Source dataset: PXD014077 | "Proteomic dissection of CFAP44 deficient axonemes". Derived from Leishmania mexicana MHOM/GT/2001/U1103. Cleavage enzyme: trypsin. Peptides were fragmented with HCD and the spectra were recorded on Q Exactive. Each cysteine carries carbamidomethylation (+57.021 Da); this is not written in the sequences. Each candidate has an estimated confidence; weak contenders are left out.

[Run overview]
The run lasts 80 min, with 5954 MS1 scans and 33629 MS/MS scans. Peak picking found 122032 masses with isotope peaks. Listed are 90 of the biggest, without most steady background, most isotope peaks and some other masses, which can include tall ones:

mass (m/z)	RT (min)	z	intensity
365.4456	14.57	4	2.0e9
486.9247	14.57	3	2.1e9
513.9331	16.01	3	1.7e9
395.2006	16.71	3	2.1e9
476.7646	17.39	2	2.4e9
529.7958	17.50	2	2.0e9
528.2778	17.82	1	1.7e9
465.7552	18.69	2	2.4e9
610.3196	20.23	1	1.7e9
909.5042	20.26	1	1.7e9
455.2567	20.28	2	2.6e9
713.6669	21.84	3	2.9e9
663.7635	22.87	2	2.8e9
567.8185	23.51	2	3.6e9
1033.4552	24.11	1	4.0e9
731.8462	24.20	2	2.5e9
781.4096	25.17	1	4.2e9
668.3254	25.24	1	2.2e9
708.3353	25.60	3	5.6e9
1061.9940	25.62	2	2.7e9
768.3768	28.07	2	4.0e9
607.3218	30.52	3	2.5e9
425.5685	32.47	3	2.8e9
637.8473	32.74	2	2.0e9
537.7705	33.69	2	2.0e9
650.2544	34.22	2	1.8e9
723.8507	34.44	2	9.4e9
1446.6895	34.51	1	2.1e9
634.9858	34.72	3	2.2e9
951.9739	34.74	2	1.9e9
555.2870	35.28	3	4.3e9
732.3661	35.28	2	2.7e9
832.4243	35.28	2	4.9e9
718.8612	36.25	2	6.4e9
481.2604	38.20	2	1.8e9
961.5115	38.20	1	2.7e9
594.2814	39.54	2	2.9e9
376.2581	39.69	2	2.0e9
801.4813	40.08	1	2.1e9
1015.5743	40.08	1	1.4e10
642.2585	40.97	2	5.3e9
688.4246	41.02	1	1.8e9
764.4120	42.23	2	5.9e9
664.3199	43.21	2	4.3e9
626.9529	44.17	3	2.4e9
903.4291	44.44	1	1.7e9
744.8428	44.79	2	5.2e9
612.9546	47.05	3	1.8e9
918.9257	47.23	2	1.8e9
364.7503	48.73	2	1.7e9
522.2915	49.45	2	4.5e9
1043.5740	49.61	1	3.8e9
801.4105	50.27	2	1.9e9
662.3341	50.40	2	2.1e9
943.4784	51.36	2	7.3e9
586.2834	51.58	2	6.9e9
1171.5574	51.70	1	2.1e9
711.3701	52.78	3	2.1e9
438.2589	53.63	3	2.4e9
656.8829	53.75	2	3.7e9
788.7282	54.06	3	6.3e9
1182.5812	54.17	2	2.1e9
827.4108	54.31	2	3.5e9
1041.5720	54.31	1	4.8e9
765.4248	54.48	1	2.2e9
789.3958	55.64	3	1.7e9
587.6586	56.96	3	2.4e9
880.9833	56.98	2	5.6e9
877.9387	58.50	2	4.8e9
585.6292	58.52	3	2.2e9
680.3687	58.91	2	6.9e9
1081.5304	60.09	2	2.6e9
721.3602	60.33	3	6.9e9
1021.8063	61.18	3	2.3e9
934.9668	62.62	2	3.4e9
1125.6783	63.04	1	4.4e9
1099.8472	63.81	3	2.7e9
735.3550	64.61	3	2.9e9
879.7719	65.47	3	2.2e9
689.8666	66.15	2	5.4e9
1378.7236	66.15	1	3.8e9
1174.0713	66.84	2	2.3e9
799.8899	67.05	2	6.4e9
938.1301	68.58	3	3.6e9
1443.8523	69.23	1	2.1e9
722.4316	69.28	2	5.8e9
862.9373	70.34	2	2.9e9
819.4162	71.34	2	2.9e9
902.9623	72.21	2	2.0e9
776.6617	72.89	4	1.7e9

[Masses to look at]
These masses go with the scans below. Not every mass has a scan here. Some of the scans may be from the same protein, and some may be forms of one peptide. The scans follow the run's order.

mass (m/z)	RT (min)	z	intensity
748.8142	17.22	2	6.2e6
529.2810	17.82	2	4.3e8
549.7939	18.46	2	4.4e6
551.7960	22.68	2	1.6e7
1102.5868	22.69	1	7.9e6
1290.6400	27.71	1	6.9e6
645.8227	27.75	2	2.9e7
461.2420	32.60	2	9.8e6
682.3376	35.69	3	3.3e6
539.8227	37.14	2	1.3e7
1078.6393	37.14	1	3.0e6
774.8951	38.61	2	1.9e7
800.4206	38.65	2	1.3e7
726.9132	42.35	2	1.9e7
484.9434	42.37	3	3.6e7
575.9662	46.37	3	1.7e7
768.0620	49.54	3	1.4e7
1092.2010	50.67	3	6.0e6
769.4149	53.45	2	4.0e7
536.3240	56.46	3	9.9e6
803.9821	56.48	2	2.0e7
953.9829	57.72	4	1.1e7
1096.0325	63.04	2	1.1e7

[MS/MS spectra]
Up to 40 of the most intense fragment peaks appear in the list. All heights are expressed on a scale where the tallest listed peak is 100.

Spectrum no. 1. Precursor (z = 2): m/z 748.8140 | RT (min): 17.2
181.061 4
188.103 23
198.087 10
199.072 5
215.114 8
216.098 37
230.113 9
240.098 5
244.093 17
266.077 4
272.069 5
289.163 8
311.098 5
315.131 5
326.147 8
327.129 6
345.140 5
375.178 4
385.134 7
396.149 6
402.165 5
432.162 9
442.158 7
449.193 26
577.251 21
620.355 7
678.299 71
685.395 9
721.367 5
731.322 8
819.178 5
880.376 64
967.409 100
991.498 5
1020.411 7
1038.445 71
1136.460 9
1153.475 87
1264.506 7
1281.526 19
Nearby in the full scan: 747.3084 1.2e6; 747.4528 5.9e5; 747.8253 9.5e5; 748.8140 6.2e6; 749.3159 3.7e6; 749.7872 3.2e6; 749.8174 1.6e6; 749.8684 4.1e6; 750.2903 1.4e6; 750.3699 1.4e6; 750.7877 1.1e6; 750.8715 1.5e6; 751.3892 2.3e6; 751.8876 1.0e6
Explained peaks: 289.163 [y3] | 449.193 [y4] | 577.251 [y5] | 678.299 [y6] | 880.376 [y8] | 967.409 [y9] | 1038.445 [y10] | 1153.475 [y11] | 1281.526 [y12] | 216.098 [b2] | 215.114 [y2-NH3] | 432.162 [y4-NH3] | 731.322 [y7-H2O] | 1264.506 [y12-NH3] | 198.087 [b2-H2O] | 199.072 [b2-NH3] | 326.147 [b3-H2O] | 327.129 [b3-NH3] | 442.158 [b4-NH3] | 188.103 [a2] | 230.113 [TQ internal] | 244.093 [QD internal] | 315.131 [QDA internal] | 345.140 [TQD internal] | 402.165 [QDAS internal]
Top hit: NTQDASMATQCGGR
Probability: 0.99
Source protein: Calponin-homology (CH) domain-containing protein (LMXM_14_0100, E9APK4)

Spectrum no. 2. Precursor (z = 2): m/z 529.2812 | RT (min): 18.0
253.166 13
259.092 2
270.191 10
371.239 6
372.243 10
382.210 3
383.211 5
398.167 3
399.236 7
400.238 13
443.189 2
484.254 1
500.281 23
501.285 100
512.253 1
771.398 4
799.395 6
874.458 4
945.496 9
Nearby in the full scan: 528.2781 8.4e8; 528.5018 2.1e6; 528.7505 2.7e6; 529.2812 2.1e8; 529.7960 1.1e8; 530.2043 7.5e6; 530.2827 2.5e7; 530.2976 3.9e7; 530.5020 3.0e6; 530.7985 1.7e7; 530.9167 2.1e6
Explained peaks: none
Top hit: unknown

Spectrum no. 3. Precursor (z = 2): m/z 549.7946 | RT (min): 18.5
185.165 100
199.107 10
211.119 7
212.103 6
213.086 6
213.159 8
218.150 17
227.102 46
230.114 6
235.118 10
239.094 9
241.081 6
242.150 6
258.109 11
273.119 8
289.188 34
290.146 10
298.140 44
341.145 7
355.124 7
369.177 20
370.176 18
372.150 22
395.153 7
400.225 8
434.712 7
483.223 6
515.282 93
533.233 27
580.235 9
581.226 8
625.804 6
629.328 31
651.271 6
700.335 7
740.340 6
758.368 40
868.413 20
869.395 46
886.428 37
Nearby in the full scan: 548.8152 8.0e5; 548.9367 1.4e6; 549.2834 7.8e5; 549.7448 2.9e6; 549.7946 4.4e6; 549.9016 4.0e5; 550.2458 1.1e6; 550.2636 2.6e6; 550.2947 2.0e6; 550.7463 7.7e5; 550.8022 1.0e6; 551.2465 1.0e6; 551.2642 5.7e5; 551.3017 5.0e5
Explained peaks: 218.150 [y2] | 289.188 [y3] | 515.282 [y5] | 629.328 [y6] | 758.368 [y7] | 886.428 [y8] | 213.159 [b2] | 868.413 [y8-H2O] | 869.395 [y8-NH3] | 434.712 [y8-H2O 2+] | 185.165 [a2] | 199.107 [PE-CO internal] | 212.103 [NP internal] | 227.102 [PE internal] | 230.114 [QE-CO internal] | 242.150 [IQ internal] | 258.109 [QE internal] | 298.140 [PEA internal] | 341.145 [ENP internal] | 369.177 [PEAA internal] | 372.150 [QEN internal]
Top hit: VIQENPEAAK
Probability: 0.99
Source protein: BD-FAE-like domain-containing protein (LMXM_15_0320, E9AQ34)

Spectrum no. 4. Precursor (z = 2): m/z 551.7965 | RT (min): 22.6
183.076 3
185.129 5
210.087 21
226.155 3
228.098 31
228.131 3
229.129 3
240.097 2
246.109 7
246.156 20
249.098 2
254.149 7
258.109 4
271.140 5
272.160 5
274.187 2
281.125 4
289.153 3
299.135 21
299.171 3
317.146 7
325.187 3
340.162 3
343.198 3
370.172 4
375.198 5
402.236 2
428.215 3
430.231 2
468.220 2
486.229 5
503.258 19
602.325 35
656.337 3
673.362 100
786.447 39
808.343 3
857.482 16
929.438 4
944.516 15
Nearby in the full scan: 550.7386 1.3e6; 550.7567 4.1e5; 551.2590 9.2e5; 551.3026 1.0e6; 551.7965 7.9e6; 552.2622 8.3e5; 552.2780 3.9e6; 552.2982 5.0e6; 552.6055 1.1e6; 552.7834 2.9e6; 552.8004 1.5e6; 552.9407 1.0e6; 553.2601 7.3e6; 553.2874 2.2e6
Explained peaks: 246.156 [y2] | 375.198 [y3] | 503.258 [y4] | 602.325 [y5] | 673.362 [y6] | 786.447 [y7] | 857.482 [y8] | 944.516 [y9] | 246.109 [b3] | 317.146 [b4] | 430.231 [b5] | 229.129 [y2-NH3] | 486.229 [y4-NH3] | 656.337 [y6-NH3] | 228.098 [b3-H2O] | 299.135 [b4-H2O] | 289.153 [a4] | 402.236 [a5] | 185.129 [AI internal] | 240.097 [QE-H2O internal] | 254.149 [SAI-H2O internal] | 258.109 [QE internal] | 272.160 [SAI internal] | 299.171 [AVQ internal] | 343.198 [SAIA internal] | 428.215 [AVQE internal]
Top hit: ASSAIAVQEAR
Probability: 0.99
Source protein: Calponin-homology (CH) domain-containing protein (LMXM_14_0100, E9APK4)

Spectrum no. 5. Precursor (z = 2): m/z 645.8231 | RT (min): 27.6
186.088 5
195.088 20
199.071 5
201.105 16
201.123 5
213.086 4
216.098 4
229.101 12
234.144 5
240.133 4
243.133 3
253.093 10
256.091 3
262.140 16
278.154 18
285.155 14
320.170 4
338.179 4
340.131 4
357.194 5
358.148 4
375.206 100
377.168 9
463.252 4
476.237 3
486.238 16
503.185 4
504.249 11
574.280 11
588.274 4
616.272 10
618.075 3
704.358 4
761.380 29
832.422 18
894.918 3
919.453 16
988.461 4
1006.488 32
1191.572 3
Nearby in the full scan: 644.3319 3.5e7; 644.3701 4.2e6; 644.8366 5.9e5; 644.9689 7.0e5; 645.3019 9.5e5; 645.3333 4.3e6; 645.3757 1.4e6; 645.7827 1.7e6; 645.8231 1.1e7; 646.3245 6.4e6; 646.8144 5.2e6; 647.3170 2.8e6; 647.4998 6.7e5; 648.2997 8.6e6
Explained peaks: 278.154 [y2] | 375.206 [y3] | 504.249 [y4] | 704.358 [y6] | 761.380 [y7] | 832.422 [y8] | 919.453 [y9] | 1006.488 [y10] | 1191.572 [y12] | 285.155 [b3] | 357.194 [y3-H2O] | 486.238 [y4-H2O] | 988.461 [y10-H2O] | 186.088 [GQ internal] | 201.105 [PM-CO internal] | 201.123 [SL internal] | 216.098 [QS internal] | 229.101 [PM internal] | 243.133 [LE internal]
Top hit: VGQSSAGSLEPMK
Probability: 0.99
Source protein: Spindle assembly abnormal protein 6 N-terminal domain-containing protein (LMXM_36_6640, E9AUA0)

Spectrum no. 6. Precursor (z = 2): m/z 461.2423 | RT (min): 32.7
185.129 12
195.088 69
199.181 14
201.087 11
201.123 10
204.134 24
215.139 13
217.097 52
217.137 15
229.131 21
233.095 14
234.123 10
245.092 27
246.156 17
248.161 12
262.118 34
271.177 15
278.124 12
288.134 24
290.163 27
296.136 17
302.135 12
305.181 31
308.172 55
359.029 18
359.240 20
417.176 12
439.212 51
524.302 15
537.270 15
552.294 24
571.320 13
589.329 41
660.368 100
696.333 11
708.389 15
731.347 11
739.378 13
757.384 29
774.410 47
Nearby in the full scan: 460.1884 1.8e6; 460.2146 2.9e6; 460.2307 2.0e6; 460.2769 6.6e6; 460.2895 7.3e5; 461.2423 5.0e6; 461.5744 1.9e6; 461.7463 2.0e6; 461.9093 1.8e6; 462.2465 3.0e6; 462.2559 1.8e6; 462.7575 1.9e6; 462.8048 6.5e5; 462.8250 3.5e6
Explained peaks: 246.156 [y2] | 359.240 [y3] | 589.329 [y5] | 660.368 [y6] | 774.410 [y7] | 262.118 [b2] | 229.131 [y2-NH3] | 571.320 [y5-H2O] | 757.384 [y7-NH3] | 245.092 [b2-NH3] | 234.123 [a2] | 302.135 [AET internal]
Top hit: FNAETLAR
Probability: 0.99
Source protein: Fructose-bisphosphate aldolase (LMXM_36_1260, E9ASP6)

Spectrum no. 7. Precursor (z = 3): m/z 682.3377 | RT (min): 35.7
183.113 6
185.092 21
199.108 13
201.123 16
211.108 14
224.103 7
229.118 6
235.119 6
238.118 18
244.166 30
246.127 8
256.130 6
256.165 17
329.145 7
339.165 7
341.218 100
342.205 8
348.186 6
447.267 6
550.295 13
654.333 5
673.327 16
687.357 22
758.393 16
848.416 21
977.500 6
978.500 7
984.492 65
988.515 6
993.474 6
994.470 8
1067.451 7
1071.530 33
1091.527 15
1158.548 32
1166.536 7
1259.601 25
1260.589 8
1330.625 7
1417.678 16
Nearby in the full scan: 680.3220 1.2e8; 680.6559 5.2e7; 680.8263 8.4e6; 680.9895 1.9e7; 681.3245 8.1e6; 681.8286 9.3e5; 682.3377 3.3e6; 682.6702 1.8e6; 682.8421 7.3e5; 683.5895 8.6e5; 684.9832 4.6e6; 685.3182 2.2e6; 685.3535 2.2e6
Explained peaks: 550.295 [y4] | 687.357 [y5] | 758.393 [y6] | 984.492 [y8] | 1071.530 [y9] | 1259.601 [y11] | 1330.625 [y12] | 1417.678 [y13] | 256.165 [b3] | 1158.548 [b13] | 238.118 [PSA-H2O internal] | 256.130 [PSA internal]
Top hit: AALSTSPSATSSPEAHFVER
Probability: 0.99
Source protein: Uncharacterized protein (LMXM_25_1210, E9AXK0)

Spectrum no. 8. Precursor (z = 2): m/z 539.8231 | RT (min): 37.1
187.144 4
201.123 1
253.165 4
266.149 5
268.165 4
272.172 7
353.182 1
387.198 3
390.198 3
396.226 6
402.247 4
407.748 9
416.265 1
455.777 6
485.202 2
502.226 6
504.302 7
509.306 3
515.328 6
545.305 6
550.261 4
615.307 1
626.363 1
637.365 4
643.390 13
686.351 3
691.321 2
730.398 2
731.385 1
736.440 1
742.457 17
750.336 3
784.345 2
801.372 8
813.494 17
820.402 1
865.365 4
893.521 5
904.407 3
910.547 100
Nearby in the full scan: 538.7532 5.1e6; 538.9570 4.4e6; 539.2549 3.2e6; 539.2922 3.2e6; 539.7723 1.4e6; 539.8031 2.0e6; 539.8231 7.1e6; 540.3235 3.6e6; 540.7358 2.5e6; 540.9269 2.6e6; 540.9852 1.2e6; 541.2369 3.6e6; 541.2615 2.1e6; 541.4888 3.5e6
Explained peaks: 402.247 [y3] | 515.328 [y4] | 643.390 [y5] | 742.457 [y6] | 813.494 [y7] | 910.547 [y8] | 455.777 [y8 2+] | 504.302 [y9 2+] | 266.149 [b3] | 626.363 [y5-NH3] | 893.521 [y8-NH3] | 268.165 [PAV internal] | 396.226 [PAVQ internal] | 509.306 [PAVQL internal] | 637.365 [PAVQLQ internal]
Top hit: APPAVQLQVR
Probability: 0.99
Source protein: Calponin-homology (CH) domain-containing protein (LMXM_14_0100, E9APK4)
Apparently also in the isolation window: RDTEIADLREQLR/3 at m/z 538.96, with 502.226 [b4] | 545.305 [y4] | 615.307 [b5] | 686.351 [b6] | 801.372 [b7]

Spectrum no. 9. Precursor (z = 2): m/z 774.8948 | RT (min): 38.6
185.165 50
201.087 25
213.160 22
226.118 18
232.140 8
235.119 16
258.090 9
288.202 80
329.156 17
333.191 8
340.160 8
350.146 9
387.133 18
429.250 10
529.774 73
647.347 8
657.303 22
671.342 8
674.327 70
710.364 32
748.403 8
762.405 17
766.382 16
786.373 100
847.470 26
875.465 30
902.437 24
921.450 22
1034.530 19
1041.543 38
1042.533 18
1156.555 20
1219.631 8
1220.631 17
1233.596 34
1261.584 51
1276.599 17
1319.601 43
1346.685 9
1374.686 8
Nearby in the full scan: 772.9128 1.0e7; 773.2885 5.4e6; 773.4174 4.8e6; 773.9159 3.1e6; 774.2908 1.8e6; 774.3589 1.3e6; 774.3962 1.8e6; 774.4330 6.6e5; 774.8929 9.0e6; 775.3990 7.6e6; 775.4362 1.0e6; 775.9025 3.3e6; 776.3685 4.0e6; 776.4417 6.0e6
Explained peaks: 288.202 [y2] | 674.327 [y5] | 902.437 [y7] | 529.774 [y8 2+] | 213.160 [b2] | 647.347 [b5] | 875.465 [b7] | 1261.584 [b10] | 657.303 [y5-NH3] | 1319.601 [y10-NH3] | 185.165 [a2] | 847.470 [a7] | 1233.596 [a10] | 766.382 [p-NH3 2+] | 258.090 [PC internal] | 387.133 [PCE internal]
Top hit: LVYDREVPCELR
Probability: 0.99
Source protein: Spindle assembly abnormal protein 6 N-terminal domain-containing protein (LMXM_36_6640, E9AUA0)

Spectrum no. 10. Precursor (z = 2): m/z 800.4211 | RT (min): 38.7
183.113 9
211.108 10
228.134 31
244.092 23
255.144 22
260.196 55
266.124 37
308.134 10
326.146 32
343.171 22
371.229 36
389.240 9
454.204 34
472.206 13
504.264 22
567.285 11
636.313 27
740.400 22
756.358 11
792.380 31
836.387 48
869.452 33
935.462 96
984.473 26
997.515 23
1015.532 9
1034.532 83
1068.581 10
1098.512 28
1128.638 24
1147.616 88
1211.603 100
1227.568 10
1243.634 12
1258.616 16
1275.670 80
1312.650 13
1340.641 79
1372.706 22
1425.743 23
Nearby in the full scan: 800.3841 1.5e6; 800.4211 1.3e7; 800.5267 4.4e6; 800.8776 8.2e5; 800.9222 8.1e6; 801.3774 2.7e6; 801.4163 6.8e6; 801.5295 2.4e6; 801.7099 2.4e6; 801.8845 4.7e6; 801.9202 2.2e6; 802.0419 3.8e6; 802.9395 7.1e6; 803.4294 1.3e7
Explained peaks: 260.196 [y2] | 389.240 [y3] | 504.264 [y4] | 1128.638 [y9] | 1372.706 [y11] | 228.134 [b2] | 472.206 [b4] | 869.452 [b7] | 997.515 [b8] | 1211.603 [b10] | 1340.641 [b11] | 371.229 [y3-H2O] | 211.108 [b2-NH3] | 567.285 [b5-H2O] | 1312.650 [a11]
Top hit: INEDLQRQVDELK
Probability: 0.99
Source protein: Calponin-homology (CH) domain-containing protein (LMXM_14_0100, E9APK4)

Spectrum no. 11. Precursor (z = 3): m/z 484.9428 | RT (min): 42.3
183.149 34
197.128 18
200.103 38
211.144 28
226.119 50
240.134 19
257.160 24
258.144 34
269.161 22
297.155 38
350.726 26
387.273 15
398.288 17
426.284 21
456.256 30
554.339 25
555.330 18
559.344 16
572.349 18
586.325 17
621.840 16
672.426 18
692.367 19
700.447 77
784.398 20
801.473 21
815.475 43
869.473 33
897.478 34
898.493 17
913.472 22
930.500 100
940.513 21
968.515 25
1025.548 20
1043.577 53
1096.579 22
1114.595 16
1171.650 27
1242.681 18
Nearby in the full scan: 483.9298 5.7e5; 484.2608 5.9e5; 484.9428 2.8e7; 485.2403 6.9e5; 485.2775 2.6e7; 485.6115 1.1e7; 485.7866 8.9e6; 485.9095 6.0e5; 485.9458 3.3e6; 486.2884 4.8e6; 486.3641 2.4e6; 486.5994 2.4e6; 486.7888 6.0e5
Explained peaks: 700.447 [y6] | 350.726 [y6 2+] | 815.475 [y7] | 930.500 [y8] | 1043.577 [y9] | 1171.650 [y11] | 586.325 [y11 2+] | 1242.681 [y12] | 621.840 [y12 2+] | 211.144 [b2] | 257.160 [y2-H2O] | 258.144 [y2-NH3] | 913.472 [y8-NH3] | 183.149 [a2] | 200.103 [AGA internal] | 226.119 [PAG internal] | 297.155 [PAGA internal] | 426.284 [LRGV internal]
Top hit: LPAGALDDLRGVQK
Probability: 0.90
Source protein: Calponin-homology (CH) domain-containing protein (LMXM_14_0100, E9APK4)

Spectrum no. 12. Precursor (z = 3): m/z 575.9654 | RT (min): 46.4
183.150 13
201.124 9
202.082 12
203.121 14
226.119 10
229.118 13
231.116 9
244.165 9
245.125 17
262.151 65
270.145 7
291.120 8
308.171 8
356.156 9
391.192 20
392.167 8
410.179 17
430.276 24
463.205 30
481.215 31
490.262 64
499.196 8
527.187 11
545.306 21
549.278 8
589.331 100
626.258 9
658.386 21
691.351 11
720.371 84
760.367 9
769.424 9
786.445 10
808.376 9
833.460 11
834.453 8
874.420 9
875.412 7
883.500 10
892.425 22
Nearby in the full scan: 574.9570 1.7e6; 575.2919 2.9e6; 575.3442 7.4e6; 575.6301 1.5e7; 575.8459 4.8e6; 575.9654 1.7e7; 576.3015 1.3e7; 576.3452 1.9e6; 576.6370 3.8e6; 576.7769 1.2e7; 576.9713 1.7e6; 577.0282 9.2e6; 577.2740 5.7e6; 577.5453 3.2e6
Explained peaks: 430.276 [y4] | 545.306 [y5] | 658.386 [y6] | 786.445 [y7] | 883.500 [y8] | 769.424 [y7-NH3] | 527.187 [b4-NH3] | 626.258 [b5-NH3]
Top hit: QYDHVVTPQLDAALR
Probability: 0.90
Source protein: Calponin-homology (CH) domain-containing protein (LMXM_14_0100, E9APK4)
Apparently also in the isolation window: GNHTAPISNLMVVESR/3 at m/z 575.63, with 262.151 [y2] | 391.192 [y3] | 410.179 [b4] | 481.215 [b5] | 490.262 [y4] | 589.331 [y5] | 691.351 [b7] | 720.371 [y6] | 892.425 [b9]

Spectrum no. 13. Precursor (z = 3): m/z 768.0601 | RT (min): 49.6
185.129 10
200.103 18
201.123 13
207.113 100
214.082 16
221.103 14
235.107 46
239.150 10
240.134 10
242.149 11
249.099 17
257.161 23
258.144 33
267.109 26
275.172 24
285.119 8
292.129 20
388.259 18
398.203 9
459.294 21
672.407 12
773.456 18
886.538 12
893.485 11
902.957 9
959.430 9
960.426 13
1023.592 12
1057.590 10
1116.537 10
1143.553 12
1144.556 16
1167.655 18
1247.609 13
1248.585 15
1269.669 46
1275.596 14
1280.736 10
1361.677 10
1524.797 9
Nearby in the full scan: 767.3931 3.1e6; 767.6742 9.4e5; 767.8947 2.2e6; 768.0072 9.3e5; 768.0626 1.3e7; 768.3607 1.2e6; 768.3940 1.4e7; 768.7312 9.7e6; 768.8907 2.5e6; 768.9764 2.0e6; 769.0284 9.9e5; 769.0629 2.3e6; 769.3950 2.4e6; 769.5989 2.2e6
Explained peaks: 275.172 [y2] | 388.259 [y3] | 459.294 [y4] | 672.407 [y6] | 773.456 [y7] | 886.538 [y8] | 1023.592 [y9] | 1167.655 [y11] | 1280.736 [y12] | 1524.797 [y14] | 235.107 [b2] | 292.129 [b3] | 257.161 [y2-H2O] | 258.144 [y2-NH3] | 207.113 [a2] | 185.129 [LA internal] | 200.103 [AQ internal] | 201.123 [SL internal] | 242.149 [LQ internal]
Top hit: YAGSSLAQEDLGSHLTNVALQK
Probability: 0.99
Source protein: Tubulin tyrosine ligase (LMXM_16_0380, E9AQJ5)

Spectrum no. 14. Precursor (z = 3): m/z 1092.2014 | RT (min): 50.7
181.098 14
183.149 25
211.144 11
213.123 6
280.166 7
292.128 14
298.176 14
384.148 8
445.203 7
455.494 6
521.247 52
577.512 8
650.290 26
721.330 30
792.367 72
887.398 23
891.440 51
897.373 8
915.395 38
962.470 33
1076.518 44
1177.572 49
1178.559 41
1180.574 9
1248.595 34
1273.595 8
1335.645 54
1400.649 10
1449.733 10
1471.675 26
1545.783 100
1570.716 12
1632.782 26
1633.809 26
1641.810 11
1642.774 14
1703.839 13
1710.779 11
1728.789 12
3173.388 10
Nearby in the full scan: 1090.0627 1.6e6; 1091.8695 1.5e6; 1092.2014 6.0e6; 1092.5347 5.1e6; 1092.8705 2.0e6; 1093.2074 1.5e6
Explained peaks: 521.247 [y5] | 650.290 [y6] | 721.330 [y7] | 792.367 [y8] | 891.440 [y9] | 962.470 [y10] | 1076.518 [y11] | 1177.572 [y12] | 1248.595 [y13] | 1335.645 [y14] | 1545.783 [y16] | 1632.782 [y17] | 1703.839 [y18] | 292.128 [b2] | 915.395 [b7] | 1400.649 [b12] | 1471.675 [b13] | 1641.810 [b15] | 1728.789 [b16] | 897.373 [b7-H2O] | 1710.779 [b16-H2O] | 887.398 [a7] | 183.149 [PL-CO internal] | 211.144 [PL internal] | 280.166 [SPL-H2O internal] | 298.176 [SPL internal]
Top hit: YQQEQTHPTTSVAVASPLSATNAVAAEGMSAR selected as M+1
Probability: 0.99
Source protein: Tubulin tyrosine ligase (LMXM_16_0380, E9AQJ5)

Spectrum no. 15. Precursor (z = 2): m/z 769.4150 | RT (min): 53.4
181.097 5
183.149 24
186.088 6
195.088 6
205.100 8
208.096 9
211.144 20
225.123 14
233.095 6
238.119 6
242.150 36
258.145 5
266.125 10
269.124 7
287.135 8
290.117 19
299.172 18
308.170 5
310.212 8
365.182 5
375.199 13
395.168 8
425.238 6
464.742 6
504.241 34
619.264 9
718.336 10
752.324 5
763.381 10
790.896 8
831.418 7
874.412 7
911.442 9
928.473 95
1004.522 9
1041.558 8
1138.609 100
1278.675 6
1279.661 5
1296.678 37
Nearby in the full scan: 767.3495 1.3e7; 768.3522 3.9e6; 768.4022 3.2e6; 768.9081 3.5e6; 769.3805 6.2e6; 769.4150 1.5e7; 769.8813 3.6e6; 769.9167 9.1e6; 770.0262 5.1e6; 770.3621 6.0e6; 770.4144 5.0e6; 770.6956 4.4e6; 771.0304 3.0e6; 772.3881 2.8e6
Explained peaks: 375.199 [y3] | 504.241 [y4] | 619.264 [y5] | 718.336 [y6] | 831.418 [y7] | 928.473 [y8] | 464.742 [y8 2+] | 1041.558 [y9] | 1138.609 [y10] | 1296.678 [y12] | 242.150 [b2] | 299.172 [b3] | 287.135 [y2-NH3] | 911.442 [y8-NH3] | 1278.675 [y12-H2O] | 1279.661 [y12-NH3] | 225.123 [b2-NH3] | 183.149 [PI-CO internal] | 186.088 [QG internal] | 211.144 [PI internal] | 310.212 [PLV internal] | 425.238 [PLVD internal]
Top hit: LQGTPIPLVDEAER
Probability: 0.99
Source protein: Calponin-homology (CH) domain-containing protein (LMXM_14_0100, E9APK4)

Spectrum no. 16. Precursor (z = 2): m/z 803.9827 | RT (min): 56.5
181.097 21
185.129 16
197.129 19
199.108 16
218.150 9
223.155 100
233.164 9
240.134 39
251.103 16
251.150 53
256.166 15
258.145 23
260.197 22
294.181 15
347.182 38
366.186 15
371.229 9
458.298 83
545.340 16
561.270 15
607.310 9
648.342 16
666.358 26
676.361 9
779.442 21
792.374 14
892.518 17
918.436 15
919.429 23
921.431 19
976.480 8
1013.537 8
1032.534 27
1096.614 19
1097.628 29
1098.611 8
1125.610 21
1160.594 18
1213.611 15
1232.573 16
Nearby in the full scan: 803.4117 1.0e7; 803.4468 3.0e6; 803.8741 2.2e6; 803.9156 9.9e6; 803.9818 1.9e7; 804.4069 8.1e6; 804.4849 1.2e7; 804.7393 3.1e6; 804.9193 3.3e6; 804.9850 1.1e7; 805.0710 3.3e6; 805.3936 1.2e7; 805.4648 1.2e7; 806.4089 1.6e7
Explained peaks: 260.197 [y2] | 458.298 [y4] | 251.150 [b2] | 666.358 [b6] | 779.442 [b7] | 892.518 [b8] | 347.182 [b3-H2O] | 648.342 [b6-H2O] | 223.155 [a2] | 181.097 [PT-H2O internal] | 197.129 [VP internal] | 199.108 [PT internal] | 240.134 [GTV-H2O internal] | 258.145 [GTV internal] | 371.229 [LGTV internal]
Top hit: HINSTLLLGTVPTIK
Probability: 0.90
Source protein: Calponin-homology (CH) domain-containing protein (LMXM_14_0100, E9APK4)

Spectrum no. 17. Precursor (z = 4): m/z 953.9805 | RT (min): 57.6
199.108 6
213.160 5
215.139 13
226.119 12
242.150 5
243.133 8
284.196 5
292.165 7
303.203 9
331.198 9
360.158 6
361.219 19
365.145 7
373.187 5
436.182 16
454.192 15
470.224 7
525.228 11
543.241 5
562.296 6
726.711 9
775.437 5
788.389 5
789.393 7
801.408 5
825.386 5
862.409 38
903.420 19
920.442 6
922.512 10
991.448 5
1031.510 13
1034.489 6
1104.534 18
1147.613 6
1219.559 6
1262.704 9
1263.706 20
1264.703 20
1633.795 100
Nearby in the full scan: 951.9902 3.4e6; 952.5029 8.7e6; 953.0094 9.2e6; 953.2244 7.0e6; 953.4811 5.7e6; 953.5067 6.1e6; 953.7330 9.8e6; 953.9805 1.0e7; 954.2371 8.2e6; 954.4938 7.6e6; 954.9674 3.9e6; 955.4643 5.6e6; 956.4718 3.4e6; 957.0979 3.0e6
Explained peaks: none
Top hit: none found

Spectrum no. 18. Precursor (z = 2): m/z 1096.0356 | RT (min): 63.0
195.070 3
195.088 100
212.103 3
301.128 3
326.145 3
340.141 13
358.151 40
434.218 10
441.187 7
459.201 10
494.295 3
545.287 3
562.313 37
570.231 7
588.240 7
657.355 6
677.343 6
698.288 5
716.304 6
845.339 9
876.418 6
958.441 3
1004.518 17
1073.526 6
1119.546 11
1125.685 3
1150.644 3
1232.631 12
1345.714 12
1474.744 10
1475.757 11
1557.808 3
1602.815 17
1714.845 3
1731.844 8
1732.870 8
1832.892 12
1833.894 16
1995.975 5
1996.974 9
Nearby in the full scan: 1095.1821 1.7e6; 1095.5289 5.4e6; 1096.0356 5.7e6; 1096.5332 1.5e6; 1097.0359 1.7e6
Explained peaks: none
Top hit: not identified

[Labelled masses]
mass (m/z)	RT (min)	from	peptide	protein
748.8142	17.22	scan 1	NTQDASMATQCGGR	Calponin-homology (CH) domain-containing protein (E9APK4)
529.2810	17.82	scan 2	no label	-
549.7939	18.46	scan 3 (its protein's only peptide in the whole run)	VIQENPEAAK	BD-FAE-like domain-containing protein (E9AQ34) (rests on one peptide)
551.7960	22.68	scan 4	ASSAIAVQEAR	Calponin-homology (CH) domain-containing protein (E9APK4)
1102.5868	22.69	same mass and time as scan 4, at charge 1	ASSAIAVQEAR	Calponin-homology (CH) domain-containing protein (E9APK4)
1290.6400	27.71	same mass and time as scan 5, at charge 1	VGQSSAGSLEPMK	Spindle assembly abnormal protein 6 N-terminal domain-containing protein (E9AUA0)
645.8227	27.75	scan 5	VGQSSAGSLEPMK	Spindle assembly abnormal protein 6 N-terminal domain-containing protein (E9AUA0)
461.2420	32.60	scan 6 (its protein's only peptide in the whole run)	FNAETLAR	Fructose-bisphosphate aldolase (E9ASP6) (rests on one peptide)
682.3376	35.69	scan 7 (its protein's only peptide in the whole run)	AALSTSPSATSSPEAHFVER	Uncharacterized protein (E9AXK0) (rests on one peptide)
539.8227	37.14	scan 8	APPAVQLQVR	Calponin-homology (CH) domain-containing protein (E9APK4)
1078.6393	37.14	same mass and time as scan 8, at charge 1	APPAVQLQVR	Calponin-homology (CH) domain-containing protein (E9APK4)
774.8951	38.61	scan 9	LVYDREVPCELR	Spindle assembly abnormal protein 6 N-terminal domain-containing protein (E9AUA0)
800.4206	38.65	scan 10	INEDLQRQVDELK	Calponin-homology (CH) domain-containing protein (E9APK4)
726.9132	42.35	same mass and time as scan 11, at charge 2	LPAGALDDLRGVQK	Calponin-homology (CH) domain-containing protein (E9APK4)
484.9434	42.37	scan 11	LPAGALDDLRGVQK	Calponin-homology (CH) domain-containing protein (E9APK4)
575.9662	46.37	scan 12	QYDHVVTPQLDAALR	Calponin-homology (CH) domain-containing protein (E9APK4)
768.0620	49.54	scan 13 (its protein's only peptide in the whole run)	YAGSSLAQEDLGSHLTNVALQK	Tubulin tyrosine ligase (E9AQJ5) (rests on one peptide)
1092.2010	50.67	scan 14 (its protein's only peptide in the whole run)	YQQEQTHPTTSVAVASPLSATNAVAAEGMSAR selected as M+1	Tubulin tyrosine ligase (E9AQJ5) (rests on one peptide)
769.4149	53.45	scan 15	LQGTPIPLVDEAER	Calponin-homology (CH) domain-containing protein (E9APK4)
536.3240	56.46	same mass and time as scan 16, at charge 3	HINSTLLLGTVPTIK	Calponin-homology (CH) domain-containing protein (E9APK4)
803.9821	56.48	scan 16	HINSTLLLGTVPTIK	Calponin-homology (CH) domain-containing protein (E9APK4)
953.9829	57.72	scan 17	no label	-
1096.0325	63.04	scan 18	no label	-

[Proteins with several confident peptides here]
- Scans 1, 4, 8, 10, 11, 12, 15 and 16: 8 peptides of Calponin-homology (CH) domain-containing protein (LMXM_14_0100, E9APK4). These scans cover residues 169-178, 339-351, 630-640, 646-659, 665-678, 749-763, 870-883 and 994-1008 of its 1029 residues.
- Scans 5 and 9: 2 peptides of Spindle assembly abnormal protein 6 N-terminal domain-containing protein (LMXM_36_6640, E9AUA0). These scans cover residues 28-39 and 43-55 of its 197 residues.
- Scans 13 and 14: 2 peptides of Tubulin tyrosine ligase (LMXM_16_0380, E9AQJ5). These scans cover residues 263-294 and 653-674 of its 818 residues.